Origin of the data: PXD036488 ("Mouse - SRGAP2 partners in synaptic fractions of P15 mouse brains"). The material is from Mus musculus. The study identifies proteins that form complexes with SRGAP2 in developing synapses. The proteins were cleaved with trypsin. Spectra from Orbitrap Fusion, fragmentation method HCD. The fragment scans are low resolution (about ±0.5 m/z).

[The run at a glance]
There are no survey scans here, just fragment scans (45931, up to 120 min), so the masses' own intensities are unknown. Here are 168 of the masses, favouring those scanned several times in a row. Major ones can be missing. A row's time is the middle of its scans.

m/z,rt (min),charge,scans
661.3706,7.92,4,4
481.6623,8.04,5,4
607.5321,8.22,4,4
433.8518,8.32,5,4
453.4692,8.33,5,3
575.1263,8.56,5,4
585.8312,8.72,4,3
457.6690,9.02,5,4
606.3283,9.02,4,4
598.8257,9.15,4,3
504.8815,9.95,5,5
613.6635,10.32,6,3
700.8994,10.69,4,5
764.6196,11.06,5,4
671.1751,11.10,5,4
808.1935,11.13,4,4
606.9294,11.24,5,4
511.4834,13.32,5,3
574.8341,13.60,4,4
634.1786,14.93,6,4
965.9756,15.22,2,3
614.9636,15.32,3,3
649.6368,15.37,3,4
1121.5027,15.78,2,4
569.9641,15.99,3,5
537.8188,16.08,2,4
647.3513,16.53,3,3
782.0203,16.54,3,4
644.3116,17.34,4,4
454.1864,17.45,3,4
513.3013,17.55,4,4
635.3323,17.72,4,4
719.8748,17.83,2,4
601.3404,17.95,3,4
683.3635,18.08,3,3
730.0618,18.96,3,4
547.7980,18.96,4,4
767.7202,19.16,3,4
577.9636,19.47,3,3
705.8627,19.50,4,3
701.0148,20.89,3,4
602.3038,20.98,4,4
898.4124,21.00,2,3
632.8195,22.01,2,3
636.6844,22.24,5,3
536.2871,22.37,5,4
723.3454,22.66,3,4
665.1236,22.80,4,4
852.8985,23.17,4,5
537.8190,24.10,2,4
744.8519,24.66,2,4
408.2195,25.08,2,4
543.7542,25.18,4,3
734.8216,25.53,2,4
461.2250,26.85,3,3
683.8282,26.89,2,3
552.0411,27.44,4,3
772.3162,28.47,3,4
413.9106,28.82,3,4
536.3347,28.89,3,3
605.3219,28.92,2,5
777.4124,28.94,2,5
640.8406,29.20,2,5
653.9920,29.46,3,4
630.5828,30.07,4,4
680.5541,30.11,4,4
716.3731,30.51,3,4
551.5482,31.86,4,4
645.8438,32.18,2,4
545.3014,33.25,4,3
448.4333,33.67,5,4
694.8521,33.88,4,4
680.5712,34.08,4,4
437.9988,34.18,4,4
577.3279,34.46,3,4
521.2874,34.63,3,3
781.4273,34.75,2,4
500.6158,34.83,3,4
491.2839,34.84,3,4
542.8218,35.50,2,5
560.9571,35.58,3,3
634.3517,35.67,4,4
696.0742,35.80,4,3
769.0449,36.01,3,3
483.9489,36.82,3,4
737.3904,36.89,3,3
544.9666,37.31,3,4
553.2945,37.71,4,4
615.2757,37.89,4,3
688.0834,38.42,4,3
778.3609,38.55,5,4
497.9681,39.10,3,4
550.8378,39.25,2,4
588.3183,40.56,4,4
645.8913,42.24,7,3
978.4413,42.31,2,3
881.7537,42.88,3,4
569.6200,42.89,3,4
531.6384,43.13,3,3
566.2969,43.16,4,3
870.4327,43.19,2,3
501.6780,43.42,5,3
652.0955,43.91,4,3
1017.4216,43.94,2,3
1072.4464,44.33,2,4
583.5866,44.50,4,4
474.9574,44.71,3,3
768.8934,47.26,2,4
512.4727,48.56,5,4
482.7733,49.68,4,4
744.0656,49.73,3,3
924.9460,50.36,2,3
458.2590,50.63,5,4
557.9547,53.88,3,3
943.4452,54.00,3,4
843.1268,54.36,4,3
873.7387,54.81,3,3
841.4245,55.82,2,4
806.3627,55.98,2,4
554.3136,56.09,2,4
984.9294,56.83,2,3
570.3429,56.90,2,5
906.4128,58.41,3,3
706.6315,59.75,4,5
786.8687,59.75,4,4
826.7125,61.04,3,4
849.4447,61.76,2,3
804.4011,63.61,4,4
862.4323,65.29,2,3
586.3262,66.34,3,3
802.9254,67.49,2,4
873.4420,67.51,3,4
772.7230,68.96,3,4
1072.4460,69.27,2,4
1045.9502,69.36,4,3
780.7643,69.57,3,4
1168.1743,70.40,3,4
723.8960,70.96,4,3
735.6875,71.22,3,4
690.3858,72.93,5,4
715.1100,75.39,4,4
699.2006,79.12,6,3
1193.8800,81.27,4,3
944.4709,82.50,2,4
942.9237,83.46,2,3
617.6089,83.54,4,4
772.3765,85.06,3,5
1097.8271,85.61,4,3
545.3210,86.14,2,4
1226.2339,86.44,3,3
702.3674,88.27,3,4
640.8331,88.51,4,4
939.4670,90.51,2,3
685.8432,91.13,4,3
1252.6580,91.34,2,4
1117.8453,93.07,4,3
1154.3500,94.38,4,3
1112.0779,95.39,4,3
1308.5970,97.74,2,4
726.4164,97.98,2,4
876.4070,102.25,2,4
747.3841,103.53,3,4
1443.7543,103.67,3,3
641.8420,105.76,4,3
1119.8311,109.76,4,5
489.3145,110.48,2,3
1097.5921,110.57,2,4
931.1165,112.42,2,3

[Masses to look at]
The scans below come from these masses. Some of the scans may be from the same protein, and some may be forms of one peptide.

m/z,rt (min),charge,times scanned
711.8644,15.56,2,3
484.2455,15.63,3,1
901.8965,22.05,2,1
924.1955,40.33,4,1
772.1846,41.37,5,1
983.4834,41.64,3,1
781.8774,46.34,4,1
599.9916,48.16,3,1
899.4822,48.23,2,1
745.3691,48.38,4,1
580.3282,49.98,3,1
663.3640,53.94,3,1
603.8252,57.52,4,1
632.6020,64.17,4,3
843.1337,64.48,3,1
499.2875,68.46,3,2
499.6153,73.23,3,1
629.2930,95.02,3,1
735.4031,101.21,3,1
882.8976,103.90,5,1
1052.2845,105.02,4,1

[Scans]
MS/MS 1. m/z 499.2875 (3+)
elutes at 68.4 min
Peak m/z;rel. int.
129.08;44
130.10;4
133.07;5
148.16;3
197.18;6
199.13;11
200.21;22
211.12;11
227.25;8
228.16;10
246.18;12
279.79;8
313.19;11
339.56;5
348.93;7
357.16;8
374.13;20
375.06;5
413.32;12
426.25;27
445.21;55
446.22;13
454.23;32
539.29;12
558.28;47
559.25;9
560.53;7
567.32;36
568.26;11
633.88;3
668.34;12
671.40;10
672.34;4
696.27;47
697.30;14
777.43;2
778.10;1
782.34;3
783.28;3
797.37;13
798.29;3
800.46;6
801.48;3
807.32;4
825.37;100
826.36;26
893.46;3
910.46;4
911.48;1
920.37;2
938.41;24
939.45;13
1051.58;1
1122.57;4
Annotated peaks: 133.07: y1, 246.18: y2, 374.13: y3, 445.21: y4, 558.28: y5, 279.79: y5²⁺, 671.40: y6, 800.46: y7, 454.23: b4, 567.32: b5, 696.27: b6, 348.93: b6²⁺, 825.37: b7, 413.32: b7²⁺, 938.41: b8, 1051.58: b9, 1122.57: b10, 357.16: y3-NH3, 782.34: y7-H2O, 211.12: b2-NH3, 807.32: b7-H2O, 920.37: b8-H2O, 200.21: a2, 426.25: a4, 539.29: a5, 668.34: a6, 797.37: a7, 228.16: b2 or y2-H2O, 375.06: y3 13C, 446.22: y4 13C, 559.25: y5 13C, 568.26: b5 13C, 672.34: y6 13C, 697.30: b6 13C, 801.48: y7 13C, 826.36: b7 13C, 939.45: b8 13C
Top candidate: ARPELEELLAKLN, very high
Source protein: Large ribosomal subunit protein mL48 (Mrpl48, Q8JZS9)

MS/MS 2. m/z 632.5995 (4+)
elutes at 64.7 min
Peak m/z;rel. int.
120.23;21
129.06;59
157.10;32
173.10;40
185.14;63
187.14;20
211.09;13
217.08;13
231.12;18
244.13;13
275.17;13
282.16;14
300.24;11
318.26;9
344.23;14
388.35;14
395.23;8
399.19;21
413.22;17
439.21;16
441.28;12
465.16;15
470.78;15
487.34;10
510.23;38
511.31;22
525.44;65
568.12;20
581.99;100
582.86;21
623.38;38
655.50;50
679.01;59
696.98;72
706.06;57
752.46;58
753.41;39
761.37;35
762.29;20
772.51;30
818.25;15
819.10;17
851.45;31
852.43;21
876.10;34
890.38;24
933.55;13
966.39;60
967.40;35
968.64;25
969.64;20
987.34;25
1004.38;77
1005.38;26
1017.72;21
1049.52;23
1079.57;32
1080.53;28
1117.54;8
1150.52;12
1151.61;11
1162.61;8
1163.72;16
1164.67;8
Annotated peaks: 275.17: y2, 388.35: y3, 761.37: y6, 890.38: y7, 1004.38: y8, 1117.54: y9, 1049.52: b10, 525.44: b10²⁺, 1162.61: b11, 581.99: b11²⁺, 706.06: b13²⁺, 129.06: y1-H2O, 696.98: b13-H2O²⁺, 655.50: b12²⁺ or b6, 987.34: y8-NH3 or y17²⁺, 120.23: imm(F), 762.29: y6 13C, 1005.38: y8 13C
Top candidate: KTPARTIPLALFTINEEDELQK, high
Source protein: Microtubule-associated protein 7 (Map7, A0A1L1SUN4)

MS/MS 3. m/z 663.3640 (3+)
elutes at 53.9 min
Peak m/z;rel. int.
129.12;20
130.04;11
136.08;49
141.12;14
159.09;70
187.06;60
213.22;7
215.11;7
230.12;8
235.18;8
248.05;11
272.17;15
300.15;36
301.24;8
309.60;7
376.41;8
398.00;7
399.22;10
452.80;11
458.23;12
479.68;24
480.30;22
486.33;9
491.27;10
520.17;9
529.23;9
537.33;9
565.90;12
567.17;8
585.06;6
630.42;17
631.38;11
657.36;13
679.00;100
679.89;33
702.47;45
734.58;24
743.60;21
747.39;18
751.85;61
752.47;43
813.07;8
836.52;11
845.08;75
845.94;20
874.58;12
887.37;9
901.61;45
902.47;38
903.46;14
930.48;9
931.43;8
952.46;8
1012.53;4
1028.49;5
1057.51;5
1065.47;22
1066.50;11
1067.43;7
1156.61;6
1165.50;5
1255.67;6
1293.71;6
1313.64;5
Annotated peaks: 248.05: y2, 376.41: y3, 491.27: y4, 537.33: y9²⁺, 565.90: y10²⁺, 702.47: y13²⁺, 751.85: y14²⁺, 845.08: y15²⁺, 901.61: y16²⁺, 187.06: b2, 300.15: b3, 486.33: b4, 1028.49: b10, 129.12: y1-H2O, 230.12: y2-H2O, 567.17: b5-H2O, 272.17: a3, 458.23: b9²⁺ or a4, 657.36: p-H2O³⁺, 159.09: imm(W)
Top candidate: SVLWVSADGLRVVDDKTK, very high
Source protein: Numb-like protein (Numbl, O08919)

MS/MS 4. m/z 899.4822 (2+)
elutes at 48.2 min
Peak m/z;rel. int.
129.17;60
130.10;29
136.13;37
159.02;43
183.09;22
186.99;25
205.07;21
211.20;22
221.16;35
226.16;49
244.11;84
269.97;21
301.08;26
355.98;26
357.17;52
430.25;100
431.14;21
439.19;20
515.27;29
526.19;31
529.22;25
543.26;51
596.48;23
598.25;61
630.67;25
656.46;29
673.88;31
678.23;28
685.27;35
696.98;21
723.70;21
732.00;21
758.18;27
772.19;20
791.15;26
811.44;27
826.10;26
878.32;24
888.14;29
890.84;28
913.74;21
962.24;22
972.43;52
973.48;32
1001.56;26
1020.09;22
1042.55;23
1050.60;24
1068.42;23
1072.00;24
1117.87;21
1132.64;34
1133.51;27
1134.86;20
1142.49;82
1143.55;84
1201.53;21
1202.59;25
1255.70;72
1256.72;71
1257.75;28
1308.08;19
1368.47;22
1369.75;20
Annotated peaks: 244.11: y2, 598.25: y5, 685.27: y6, 772.19: y7, 972.43: y9, 1142.49: y11, 1255.70: y12, 1368.47: y13, 186.99: b2, 301.08: b3, 430.25: b4, 543.26: b5, 656.46: b6, 129.17: y1-H2O, 226.16: y2-H2O, 1068.42: y10-NH3, 526.19: b5-NH3, 159.02: a2, 515.27: a5, 431.14: b4 13C, 973.48: y9 13C, 1256.72: y12 13C
Top candidate: SVNEILGLAESSPKEPK, very high
Source protein: Caspase activity and apoptosis inhibitor 1 (Caap1, Q8VDY9)

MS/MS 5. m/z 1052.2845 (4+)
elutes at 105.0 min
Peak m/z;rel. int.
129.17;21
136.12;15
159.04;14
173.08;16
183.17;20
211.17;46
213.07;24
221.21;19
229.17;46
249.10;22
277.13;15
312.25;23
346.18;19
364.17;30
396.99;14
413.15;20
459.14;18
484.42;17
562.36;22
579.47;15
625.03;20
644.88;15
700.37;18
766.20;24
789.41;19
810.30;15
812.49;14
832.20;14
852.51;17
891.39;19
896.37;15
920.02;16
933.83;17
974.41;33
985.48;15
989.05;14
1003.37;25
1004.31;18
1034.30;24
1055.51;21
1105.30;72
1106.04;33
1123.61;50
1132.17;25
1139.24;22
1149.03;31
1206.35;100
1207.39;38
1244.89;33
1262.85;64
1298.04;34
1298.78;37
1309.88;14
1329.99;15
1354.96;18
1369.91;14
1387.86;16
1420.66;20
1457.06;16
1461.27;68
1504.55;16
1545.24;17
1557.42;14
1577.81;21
Annotated peaks: 789.41: y7, 920.02: y16²⁺, 1105.30: y20²⁺, 1149.03: y21²⁺, 766.20: y21³⁺, 1206.35: y22²⁺, 1262.85: y23²⁺, 1298.04: y24²⁺, 1354.96: y25²⁺, 1461.27: y27²⁺, 974.41: y27³⁺, 1504.55: y28²⁺, 1003.37: y28³⁺, 1577.81: y29²⁺, 277.13: b2, 364.17: b3, 129.17: y1-H2O, 346.18: b3-H2O, 1034.30: b10-H2O, 249.10: a2, 459.14: b4-H2O or y8²⁺
Top candidate: FESITTNGDSFSPDLALDSPGTDHFVIIAQLKEEVATLK, high
Source protein: Protein FAM76A (Fam76a, Q922G2)

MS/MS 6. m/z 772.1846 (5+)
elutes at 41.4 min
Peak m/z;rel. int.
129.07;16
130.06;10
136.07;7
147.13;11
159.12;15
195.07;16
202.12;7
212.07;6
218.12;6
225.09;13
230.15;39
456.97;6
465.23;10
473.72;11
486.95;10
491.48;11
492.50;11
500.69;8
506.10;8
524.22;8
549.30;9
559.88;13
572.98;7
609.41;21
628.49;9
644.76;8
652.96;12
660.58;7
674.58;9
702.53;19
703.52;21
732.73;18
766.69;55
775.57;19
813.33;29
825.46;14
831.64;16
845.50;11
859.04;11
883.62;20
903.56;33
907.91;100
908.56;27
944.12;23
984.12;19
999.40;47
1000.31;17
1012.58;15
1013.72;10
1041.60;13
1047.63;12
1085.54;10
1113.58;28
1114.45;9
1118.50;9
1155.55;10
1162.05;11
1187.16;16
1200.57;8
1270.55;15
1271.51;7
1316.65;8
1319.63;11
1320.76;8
Annotated peaks: 147.13: y1, 218.12: y2, 702.53: y6, 1118.50: y10, 559.88: y10²⁺, 609.41: y11²⁺, 652.96: y12²⁺, 703.52: y13²⁺, 825.46: y15²⁺, 984.12: y18²⁺, 1041.60: y19²⁺, 1113.58: y21²⁺, 1187.16: y22²⁺, 230.15: b2, 1162.05: b21²⁺, 129.07: y1-H2O, 1200.57: y11-NH3, 1319.63: y25-H2O²⁺, 212.07: b2-H2O, 907.91: b25-H2O³⁺, 202.12: a2, 549.30: a5
Top candidate: TQPLHRVLQKPSVFGSDSDDDETSVSESLQREAAK, high
Source protein: Nuclear speckle splicing regulatory protein 1 (Nsrp1, Q5NCR9)

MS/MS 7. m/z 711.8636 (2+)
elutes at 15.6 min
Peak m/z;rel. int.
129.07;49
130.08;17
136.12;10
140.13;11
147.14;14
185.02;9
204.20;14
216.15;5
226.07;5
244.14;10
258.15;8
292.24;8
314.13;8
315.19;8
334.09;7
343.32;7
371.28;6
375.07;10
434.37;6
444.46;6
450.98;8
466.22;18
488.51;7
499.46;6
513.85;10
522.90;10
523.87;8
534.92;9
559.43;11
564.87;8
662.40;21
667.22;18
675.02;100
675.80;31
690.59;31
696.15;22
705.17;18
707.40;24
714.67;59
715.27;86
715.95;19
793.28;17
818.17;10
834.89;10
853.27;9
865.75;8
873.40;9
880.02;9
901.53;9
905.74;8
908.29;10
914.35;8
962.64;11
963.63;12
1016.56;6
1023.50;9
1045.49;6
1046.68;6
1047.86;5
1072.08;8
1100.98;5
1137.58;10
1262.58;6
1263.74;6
Annotated peaks: nothing assigned
Top candidate: unidentified

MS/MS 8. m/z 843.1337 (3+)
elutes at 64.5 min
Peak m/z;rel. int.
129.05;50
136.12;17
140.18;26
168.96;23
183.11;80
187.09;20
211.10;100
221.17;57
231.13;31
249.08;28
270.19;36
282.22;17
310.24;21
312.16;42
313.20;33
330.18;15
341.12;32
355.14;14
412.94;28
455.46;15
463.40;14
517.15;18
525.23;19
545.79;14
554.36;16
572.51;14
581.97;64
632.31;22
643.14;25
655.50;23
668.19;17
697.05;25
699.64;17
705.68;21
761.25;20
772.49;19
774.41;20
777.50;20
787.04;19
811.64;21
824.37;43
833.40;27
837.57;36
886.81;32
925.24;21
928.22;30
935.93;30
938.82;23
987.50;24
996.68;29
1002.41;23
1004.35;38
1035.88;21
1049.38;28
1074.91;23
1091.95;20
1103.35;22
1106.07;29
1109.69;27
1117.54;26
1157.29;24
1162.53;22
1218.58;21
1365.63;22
The same neutral mass as scan 2, in a different charge state and at about the same time. The peaks in common include scan 2's b10, b10²⁺, b11, b11²⁺, y6, y8 and y9.
Annotated peaks: 517.15: y4, 632.31: y5, 761.25: y6, 1004.35: y8, 1117.54: y9, 1218.58: y10, 1365.63: y11, 987.50: y17²⁺, 554.36: b5, 1049.38: b10, 525.23: b10²⁺, 1162.53: b11, 581.97: b11²⁺, 129.05: y1-H2O, 697.05: b13-H2O²⁺, 655.50: b12²⁺ or b6
Top candidate: KTPARTIPLALFTINEEDELQK, high
Source protein: Microtubule-associated protein 7 (Map7, A0A1L1SUN4)

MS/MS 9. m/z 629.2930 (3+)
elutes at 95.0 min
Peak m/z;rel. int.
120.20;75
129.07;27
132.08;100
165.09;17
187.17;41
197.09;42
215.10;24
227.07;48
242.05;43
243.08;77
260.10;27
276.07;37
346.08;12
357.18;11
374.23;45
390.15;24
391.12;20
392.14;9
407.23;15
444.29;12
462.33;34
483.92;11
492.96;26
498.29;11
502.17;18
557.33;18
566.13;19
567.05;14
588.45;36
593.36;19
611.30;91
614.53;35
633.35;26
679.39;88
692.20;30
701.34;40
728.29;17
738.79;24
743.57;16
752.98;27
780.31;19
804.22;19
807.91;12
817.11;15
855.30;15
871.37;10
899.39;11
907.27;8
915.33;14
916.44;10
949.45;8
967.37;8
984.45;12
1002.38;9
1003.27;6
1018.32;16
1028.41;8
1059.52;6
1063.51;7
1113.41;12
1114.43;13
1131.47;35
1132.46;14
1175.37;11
Annotated peaks: nothing assigned
Top candidate: unidentified

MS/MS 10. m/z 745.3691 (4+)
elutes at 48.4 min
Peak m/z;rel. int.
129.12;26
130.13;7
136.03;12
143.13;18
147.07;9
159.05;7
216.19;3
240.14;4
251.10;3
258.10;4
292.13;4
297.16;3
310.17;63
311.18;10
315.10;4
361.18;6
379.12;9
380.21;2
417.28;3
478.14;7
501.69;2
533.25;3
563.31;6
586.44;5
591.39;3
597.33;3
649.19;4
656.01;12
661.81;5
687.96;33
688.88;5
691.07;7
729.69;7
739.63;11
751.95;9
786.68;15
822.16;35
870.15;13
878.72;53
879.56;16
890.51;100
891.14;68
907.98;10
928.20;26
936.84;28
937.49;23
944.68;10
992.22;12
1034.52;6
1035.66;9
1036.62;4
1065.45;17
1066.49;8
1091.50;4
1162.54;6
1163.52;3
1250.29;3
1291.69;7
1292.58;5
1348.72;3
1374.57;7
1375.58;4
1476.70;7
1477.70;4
Annotated peaks: 147.07: y1, 310.17: y2, 1374.57: y13, 687.96: y13²⁺, 751.95: y14²⁺, 501.69: y14³⁺, 870.15: y24³⁺, 907.98: y25³⁺, 936.84: y26³⁺, 258.10: b3, 1034.52: b9, 1091.50: b10, 1162.54: b11, 1291.69: b12, 1348.72: b13, 1476.70: b14, 890.51: b26³⁺, 129.12: y1-H2O, 240.14: b3-H2O, 597.33: b6-NH3, 143.13: a2, 944.68: y18²⁺ or b18-H2O²⁺, 136.03: imm(Y), 159.05: imm(W), 1163.52: b11 13C, 1292.58: b12 13C, 1375.58: y13 13C, 1477.70: b14 13C
Top candidate: GLSLSRFSWGAEGQKPGFGYGGRASDYK, very high
Source protein: Isoform 4 of Myelin basic protein (Mbp, P04370-4) (or a close relative)

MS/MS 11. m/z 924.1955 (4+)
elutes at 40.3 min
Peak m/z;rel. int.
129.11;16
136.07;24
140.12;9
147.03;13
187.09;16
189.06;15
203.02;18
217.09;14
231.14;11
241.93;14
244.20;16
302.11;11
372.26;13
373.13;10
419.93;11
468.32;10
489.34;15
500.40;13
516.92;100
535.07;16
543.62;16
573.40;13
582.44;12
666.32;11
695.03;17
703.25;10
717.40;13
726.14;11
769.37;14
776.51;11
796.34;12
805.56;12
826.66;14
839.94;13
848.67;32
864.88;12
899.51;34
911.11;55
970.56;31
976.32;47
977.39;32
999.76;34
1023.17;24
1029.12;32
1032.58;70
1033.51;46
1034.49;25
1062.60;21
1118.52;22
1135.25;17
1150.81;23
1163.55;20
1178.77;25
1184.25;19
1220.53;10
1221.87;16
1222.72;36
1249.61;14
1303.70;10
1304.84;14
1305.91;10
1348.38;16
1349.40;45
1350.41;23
Annotated peaks: 147.03: y1, 419.93: y8²⁺, 468.32: y9²⁺, 1032.58: y10, 516.92: y10²⁺, 573.40: y11²⁺, 695.03: y14²⁺, 776.51: y15²⁺, 848.67: y17²⁺, 1135.25: y22²⁺, 1178.77: y23²⁺, 1303.70: y25²⁺, 244.20: b2, 372.26: b3, 500.40: b9²⁺, 1249.61: b11, 129.11: y1-H2O, 136.07: imm(Y), 1033.51: y10 13C
Top candidate: NEQESRLAASYSSDSENQGSYSGVIPPPPGRGQVK selected as M+2, high; or NEQESRLAASYSSDSEN[+0.9840]QGSYSGVIPPPPGRGQVK selected as M+1, very low
Source protein: RalBP1-associated Eps domain-containing protein 1 (Reps1, O54916)

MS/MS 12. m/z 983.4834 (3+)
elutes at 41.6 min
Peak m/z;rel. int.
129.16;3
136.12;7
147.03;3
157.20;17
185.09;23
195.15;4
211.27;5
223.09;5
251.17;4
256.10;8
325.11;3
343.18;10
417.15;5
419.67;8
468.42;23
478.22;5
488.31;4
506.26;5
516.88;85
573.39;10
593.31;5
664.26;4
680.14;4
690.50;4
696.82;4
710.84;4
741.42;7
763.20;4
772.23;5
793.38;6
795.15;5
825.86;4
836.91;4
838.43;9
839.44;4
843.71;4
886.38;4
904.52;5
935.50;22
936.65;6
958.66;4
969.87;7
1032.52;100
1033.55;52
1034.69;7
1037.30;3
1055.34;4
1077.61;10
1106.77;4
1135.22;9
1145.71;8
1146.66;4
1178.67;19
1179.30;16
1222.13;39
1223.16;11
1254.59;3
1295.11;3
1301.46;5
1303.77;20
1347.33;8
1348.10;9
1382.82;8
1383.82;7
Annotated peaks: 147.03: y1, 741.42: y7, 838.43: y8, 419.67: y8²⁺, 935.50: y9, 468.42: y9²⁺, 1032.52: y10, 516.88: y10²⁺, 1145.71: y11, 573.39: y11²⁺, 1077.61: y21²⁺, 1135.22: y22²⁺, 1178.67: y23²⁺, 1222.13: y24²⁺, 1303.77: y25²⁺, 1347.33: y26²⁺, 1382.82: y27²⁺, 185.09: b2, 256.10: b3, 343.18: b4, 506.26: b5, 593.31: b6, 680.14: b7, 325.11: b4-H2O, 488.31: b5-H2O, 157.20: a2, 478.22: a5, 136.12: imm(Y), 936.65: y9 13C, 1033.55: y10 13C, 1146.66: y11 13C
Top candidate: LAASYSSDSENQGSYSGVIPPPPGRGQVK, very high
Source protein: RalBP1-associated Eps domain-containing protein 1 (Reps1, O54916)

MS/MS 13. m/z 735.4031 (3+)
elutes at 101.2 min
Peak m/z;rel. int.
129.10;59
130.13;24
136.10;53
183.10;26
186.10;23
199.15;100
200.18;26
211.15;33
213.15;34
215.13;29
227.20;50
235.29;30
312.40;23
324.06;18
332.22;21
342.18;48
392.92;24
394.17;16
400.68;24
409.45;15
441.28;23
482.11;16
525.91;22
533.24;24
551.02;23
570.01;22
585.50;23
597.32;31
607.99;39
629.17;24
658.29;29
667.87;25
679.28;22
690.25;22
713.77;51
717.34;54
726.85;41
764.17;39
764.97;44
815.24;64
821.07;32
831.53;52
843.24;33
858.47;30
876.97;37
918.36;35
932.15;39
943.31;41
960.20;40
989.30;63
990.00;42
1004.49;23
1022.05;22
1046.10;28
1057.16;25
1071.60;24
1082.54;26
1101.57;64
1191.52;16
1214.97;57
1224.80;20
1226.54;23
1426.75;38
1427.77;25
Annotated peaks: 332.22: y5²⁺, 1004.49: y8, 1101.57: y9, 607.99: y10²⁺, 1426.75: y12, 713.77: y12²⁺, 764.17: y13²⁺, 815.24: y14²⁺, 858.47: y15²⁺, 932.15: y16²⁺, 989.30: y17²⁺, 1046.10: y18²⁺, 227.20: b2, 342.18: b3, 658.29: b12²⁺, 129.10: y1-H2O, 324.06: b3-H2O, 199.15: a2, 1427.77: y12 13C
Top candidate: ILDFSTTPDLPDQVLRVFK, very high
Source protein: Rap guanine nucleotide exchange factor 2 (Rapgef2, Q8CHG7)

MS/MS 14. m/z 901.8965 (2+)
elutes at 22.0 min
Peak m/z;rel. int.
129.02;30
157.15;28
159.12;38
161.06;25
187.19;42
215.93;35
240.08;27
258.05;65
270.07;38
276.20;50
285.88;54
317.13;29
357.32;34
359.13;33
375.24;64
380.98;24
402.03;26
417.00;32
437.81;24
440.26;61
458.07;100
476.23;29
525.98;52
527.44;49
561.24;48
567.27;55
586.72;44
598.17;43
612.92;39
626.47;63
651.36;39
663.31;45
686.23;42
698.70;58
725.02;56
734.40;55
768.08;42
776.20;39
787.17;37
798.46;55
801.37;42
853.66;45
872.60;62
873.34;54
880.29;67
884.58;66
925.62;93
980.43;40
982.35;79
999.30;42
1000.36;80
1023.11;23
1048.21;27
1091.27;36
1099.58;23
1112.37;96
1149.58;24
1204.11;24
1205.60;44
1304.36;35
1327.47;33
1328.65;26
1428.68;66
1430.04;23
Annotated peaks: 798.46: y7, 999.30: y9, 1112.37: y10, 1327.47: y12, 1428.68: y13, 276.20: b3, 375.24: b4, 476.23: b5, 1149.58: b12, 357.32: b4-H2O, 161.06: a2, 1328.65: y12 13C
Top candidate: STSVTSQISNGSHM[+15.9949]SYT, high
Source protein: Serine/threonine-protein kinase TAO1 (Taok1, Q5F2E8)

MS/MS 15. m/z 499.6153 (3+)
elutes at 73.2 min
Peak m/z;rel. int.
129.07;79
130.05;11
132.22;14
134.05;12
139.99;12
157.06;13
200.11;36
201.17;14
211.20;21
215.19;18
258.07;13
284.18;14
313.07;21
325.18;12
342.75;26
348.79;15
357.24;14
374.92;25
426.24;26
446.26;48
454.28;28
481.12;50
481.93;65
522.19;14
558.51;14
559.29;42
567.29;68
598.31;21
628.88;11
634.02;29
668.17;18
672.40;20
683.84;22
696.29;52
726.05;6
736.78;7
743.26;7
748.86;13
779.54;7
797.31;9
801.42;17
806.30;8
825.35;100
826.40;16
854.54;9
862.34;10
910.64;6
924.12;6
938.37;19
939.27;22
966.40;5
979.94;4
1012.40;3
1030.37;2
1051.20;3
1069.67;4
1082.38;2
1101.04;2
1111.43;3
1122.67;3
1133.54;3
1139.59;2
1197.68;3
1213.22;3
Compared with scan 1, the neutral mass is about 0.98 Da heavier. Recurring here: scan 1's b4, b5, b6, b6²⁺, b7, b8 and b10.
Annotated peaks: 134.05: y1, 446.26: y4, 559.29: y5, 672.40: y6, 801.42: y7, 522.19: y9²⁺, 325.18: b3, 454.28: b4, 567.29: b5, 284.18: b5²⁺, 696.29: b6, 348.79: b6²⁺, 825.35: b7, 938.37: b8, 1122.67: b10, 357.24: y3-H2O, 200.11: a2, 426.24: a4, 826.40: b7 13C
Top candidate: ARPELEELLAKLN[+0.9840], very high
Source protein: Large ribosomal subunit protein mL48 (Mrpl48, Q8JZS9)

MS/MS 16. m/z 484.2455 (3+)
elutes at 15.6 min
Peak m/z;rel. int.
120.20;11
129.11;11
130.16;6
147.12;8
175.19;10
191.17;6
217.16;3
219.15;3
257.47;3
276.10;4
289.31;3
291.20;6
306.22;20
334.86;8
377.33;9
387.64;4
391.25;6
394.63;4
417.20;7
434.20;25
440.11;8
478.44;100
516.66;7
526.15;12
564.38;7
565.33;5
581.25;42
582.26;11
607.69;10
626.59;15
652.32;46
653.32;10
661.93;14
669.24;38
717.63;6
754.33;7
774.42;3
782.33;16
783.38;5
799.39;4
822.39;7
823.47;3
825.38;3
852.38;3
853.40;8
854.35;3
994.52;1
Annotated peaks: 175.19: y1, 306.22: y2, 434.20: y3, 581.25: y4, 291.20: y4²⁺, 652.32: y5, 822.39: y7, 994.52: y9, 626.59: y11²⁺, 661.93: y12²⁺, 799.39: b8, 417.20: y3-NH3, 391.25: b8-H2O²⁺, 852.38: b9-H2O, 853.40: b9-NH3, 478.44: p-H2O³⁺, 120.20: imm(F), 582.26: y4 13C, 653.32: y5 13C, 823.47: y7 13C, 854.35: b9-NH3 13C
Top candidate: QATRGDGLAFQMR, very high
Source protein: ADP-ribosylation factor-like protein 6-interacting protein 4 (Arl6ip4, Q9JM93)

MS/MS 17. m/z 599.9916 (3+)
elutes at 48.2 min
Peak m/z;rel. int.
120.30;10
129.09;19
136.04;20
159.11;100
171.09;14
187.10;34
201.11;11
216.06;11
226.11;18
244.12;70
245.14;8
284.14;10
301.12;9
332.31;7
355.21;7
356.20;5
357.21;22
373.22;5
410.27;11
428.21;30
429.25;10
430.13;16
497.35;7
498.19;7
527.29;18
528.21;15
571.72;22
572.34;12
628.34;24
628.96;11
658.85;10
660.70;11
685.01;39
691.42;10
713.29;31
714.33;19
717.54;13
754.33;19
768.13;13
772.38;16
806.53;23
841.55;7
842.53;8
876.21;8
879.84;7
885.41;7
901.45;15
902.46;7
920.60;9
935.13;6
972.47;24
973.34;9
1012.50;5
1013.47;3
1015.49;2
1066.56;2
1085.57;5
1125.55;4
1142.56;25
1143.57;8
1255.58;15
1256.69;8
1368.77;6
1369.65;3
The same neutral mass as scan 4, in a different charge state and at about the same time. The peaks in common include scan 4's b3, b4, y2, y7, y9, y11, y12 and y13.
Annotated peaks: 244.12: y2, 373.22: y3, 772.38: y7, 901.45: y8, 972.47: y9, 1085.57: y10, 1142.56: y11, 571.72: y11²⁺, 1255.58: y12, 1368.77: y13, 685.01: y13²⁺, 806.53: y15²⁺, 187.10: b2, 301.12: b3, 430.13: b4, 129.09: y1-H2O, 226.11: y2-H2O, 355.21: y3-H2O, 754.33: y7-H2O, 1125.55: y11-NH3, 284.14: b3-NH3, 159.11: a2, 628.34: y12²⁺ or a6, 713.29: b7 or b14²⁺, 902.46: y8 13C, 973.34: y9 13C, 1143.57: y11 13C, 1256.69: y12 13C, 1369.65: y13 13C
Top candidate: SVNEILGLAESSPKEPK, very high
Source protein: Caspase activity and apoptosis inhibitor 1 (Caap1, Q8VDY9)

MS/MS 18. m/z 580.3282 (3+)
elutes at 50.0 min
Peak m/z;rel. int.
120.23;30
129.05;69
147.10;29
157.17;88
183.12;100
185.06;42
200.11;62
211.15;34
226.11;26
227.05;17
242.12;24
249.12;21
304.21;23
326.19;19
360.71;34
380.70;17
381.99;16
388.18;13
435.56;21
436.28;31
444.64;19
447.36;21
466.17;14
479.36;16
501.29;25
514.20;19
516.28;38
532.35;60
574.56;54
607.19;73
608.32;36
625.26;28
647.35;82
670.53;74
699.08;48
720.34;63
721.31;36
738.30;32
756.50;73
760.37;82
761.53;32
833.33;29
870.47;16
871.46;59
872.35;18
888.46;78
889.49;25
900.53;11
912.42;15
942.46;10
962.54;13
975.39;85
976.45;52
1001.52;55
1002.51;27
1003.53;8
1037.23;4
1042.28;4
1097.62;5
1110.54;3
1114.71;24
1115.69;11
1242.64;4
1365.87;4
Annotated peaks: 147.10: y1, 388.18: y3, 532.35: y5, 647.35: y6, 760.37: y7, 380.70: y7²⁺, 888.46: y8, 444.64: y8²⁺, 1001.52: y9, 501.29: y9²⁺, 1114.71: y10, 1242.64: y11, 670.53: y12²⁺, 447.36: y12³⁺, 699.08: y13²⁺, 466.17: y13³⁺, 756.50: y14²⁺, 249.12: b5²⁺, 625.26: b6, 738.30: b7, 129.05: y1-H2O, 242.12: y2-H2O, 514.20: y5-H2O, 870.47: y8-H2O, 1097.62: y10-NH3, 607.19: b6-H2O, 720.34: b7-H2O, 833.33: b8-H2O, 200.11: a2, 574.56: p-H2O³⁺, 608.32: b6-H2O 13C, 721.31: b7-H2O 13C, 761.53: y7 13C, 889.49: y8 13C, 1002.51: y9 13C, 1115.69: y10 13C
Top candidate: QVDGPQLLQLDGSKLK, very high
Source protein: Sterile alpha motif domain-containing protein 14 (Samd14, Q8K070)

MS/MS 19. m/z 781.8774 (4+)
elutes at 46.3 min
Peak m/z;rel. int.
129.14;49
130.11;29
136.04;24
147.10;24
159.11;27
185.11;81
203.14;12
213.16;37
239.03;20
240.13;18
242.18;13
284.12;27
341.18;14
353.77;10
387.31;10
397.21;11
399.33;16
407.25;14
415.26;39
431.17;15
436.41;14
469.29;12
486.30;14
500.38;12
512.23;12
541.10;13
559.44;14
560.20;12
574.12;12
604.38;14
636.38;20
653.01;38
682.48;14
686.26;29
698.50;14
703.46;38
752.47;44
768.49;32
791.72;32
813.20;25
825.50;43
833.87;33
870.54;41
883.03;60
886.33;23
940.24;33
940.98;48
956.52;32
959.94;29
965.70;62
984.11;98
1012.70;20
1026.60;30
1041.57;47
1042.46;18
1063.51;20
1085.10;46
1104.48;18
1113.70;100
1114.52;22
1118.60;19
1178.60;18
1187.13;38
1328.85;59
Compared with scan 6, the neutral mass is about 732.41 Da lighter. Shared peaks include that scan's y10, y12²⁺, y13²⁺, y15²⁺, y18²⁺, y19²⁺, y21²⁺ and y22²⁺.
Annotated peaks: 147.10: y1, 574.12: y5, 1118.60: y10, 653.01: y12²⁺, 703.46: y13²⁺, 825.50: y15²⁺, 883.03: y16²⁺, 940.24: y17²⁺, 984.11: y18²⁺, 1041.57: y19²⁺, 1085.10: y20²⁺, 1113.70: y21²⁺, 1187.13: y22²⁺, 791.72: y22³⁺, 1328.85: y25²⁺, 886.33: y25³⁺, 213.16: b2, 341.18: b3, 469.29: b4, 752.47: b7, 956.52: b9, 129.14: y1-H2O, 1104.48: y21-H2O²⁺, 636.38: b6-NH3, 1026.60: b10-NH3, 185.11: a2
Top candidate: VLQKPSVFGSDSDDDETSVSESLQREAAK, very high
Source protein: Nuclear speckle splicing regulatory protein 1 (Nsrp1, Q5NCR9)

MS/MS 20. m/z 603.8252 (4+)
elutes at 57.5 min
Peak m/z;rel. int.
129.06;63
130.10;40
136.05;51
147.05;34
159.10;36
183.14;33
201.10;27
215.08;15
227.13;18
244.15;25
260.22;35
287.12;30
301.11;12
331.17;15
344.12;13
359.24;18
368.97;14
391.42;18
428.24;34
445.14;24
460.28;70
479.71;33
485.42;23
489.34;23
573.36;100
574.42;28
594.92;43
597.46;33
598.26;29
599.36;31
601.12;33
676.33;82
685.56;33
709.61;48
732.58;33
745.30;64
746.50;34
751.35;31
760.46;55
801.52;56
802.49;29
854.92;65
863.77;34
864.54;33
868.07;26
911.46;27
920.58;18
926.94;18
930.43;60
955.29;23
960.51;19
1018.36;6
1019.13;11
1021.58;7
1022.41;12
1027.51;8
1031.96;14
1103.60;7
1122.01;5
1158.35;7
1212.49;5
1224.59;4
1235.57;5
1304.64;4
Annotated peaks: 147.05: y1, 260.22: y2, 359.24: y3, 460.28: y4, 573.36: y5, 287.12: y5²⁺, 801.52: y7, 930.43: y8, 601.12: y11²⁺, 751.35: y14²⁺, 863.77: b15²⁺, 920.58: b16²⁺, 1027.51: b18²⁺, 129.06: y1-H2O, 676.33: b12-H2O²⁺, 854.92: b15-H2O²⁺, 1018.36: b18-H2O²⁺, 685.56: b12²⁺ or b18³⁺, 911.46: b7 or b16-H2O²⁺, 599.36: p-H2O⁴⁺, 136.05: imm(Y), 574.42: y5 13C, 802.49: y7 13C
Top candidate: EHRPVYEGKDGTIEDIITVLK, very high
Source protein: Formin-like protein 3 (Fmnl3, Q6ZPF4)

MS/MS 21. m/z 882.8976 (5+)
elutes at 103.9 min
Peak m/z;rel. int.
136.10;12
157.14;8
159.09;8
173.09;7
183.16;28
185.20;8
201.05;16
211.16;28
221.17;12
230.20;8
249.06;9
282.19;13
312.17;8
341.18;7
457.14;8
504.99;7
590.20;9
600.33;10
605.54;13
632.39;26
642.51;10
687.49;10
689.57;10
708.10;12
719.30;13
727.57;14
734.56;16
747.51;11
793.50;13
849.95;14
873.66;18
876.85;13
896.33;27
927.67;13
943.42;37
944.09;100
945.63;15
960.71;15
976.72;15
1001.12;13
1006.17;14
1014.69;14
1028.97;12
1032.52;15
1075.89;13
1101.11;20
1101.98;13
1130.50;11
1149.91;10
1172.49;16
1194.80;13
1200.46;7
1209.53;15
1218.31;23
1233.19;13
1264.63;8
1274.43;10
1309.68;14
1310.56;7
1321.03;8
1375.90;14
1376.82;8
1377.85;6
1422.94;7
Annotated peaks: nothing assigned
Top candidate: unidentified

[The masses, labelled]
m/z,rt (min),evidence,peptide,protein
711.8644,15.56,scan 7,unknown,-
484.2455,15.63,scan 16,QATRGDGLAFQMR,Arl6ip4
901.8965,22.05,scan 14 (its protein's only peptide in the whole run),STSVTSQISNGSHM[+15.9949]SYT,Taok1 (rests on one peptide)
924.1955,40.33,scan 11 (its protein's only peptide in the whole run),NEQESRLAASYSSDSENQGSYSGVIPPPPGRGQVK selected as M+2,Reps1 (rests on one peptide)
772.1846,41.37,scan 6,TQPLHRVLQKPSVFGSDSDDDETSVSESLQREAAK,Nsrp1
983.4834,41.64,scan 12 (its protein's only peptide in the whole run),LAASYSSDSENQGSYSGVIPPPPGRGQVK,Reps1 (rests on one peptide)
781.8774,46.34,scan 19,VLQKPSVFGSDSDDDETSVSESLQREAAK,Nsrp1
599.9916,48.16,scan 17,SVNEILGLAESSPKEPK,Caap1
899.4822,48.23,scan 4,SVNEILGLAESSPKEPK,Caap1
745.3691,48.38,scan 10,GLSLSRFSWGAEGQKPGFGYGGRASDYK,Mbp (or a close relative)
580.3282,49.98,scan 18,QVDGPQLLQLDGSKLK,Samd14
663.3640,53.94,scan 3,SVLWVSADGLRVVDDKTK,Numbl
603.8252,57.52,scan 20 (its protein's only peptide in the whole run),EHRPVYEGKDGTIEDIITVLK,Fmnl3 (rests on one peptide)
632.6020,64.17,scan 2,KTPARTIPLALFTINEEDELQK,Map7
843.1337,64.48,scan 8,KTPARTIPLALFTINEEDELQK,Map7
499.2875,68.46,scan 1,ARPELEELLAKLN,Mrpl48
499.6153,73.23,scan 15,ARPELEELLAKLN[+0.9840],Mrpl48
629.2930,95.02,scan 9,unknown,-
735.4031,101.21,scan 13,ILDFSTTPDLPDQVLRVFK,Rapgef2
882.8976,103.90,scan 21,unknown,-
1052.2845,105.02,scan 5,FESITTNGDSFSPDLALDSPGTDHFVIIAQLKEEVATLK,Fam76a

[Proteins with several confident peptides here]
- Scans 6 and 19: 2 peptides of Nuclear speckle splicing regulatory protein 1 (Nsrp1, Q5NCR9). These scans cover residues 16-50 of its 542 residues.
- Scans 11 and 12: 2 peptides of RalBP1-associated Eps domain-containing protein 1 (Reps1, O54916). These scans cover residues 106-140 of its 795 residues.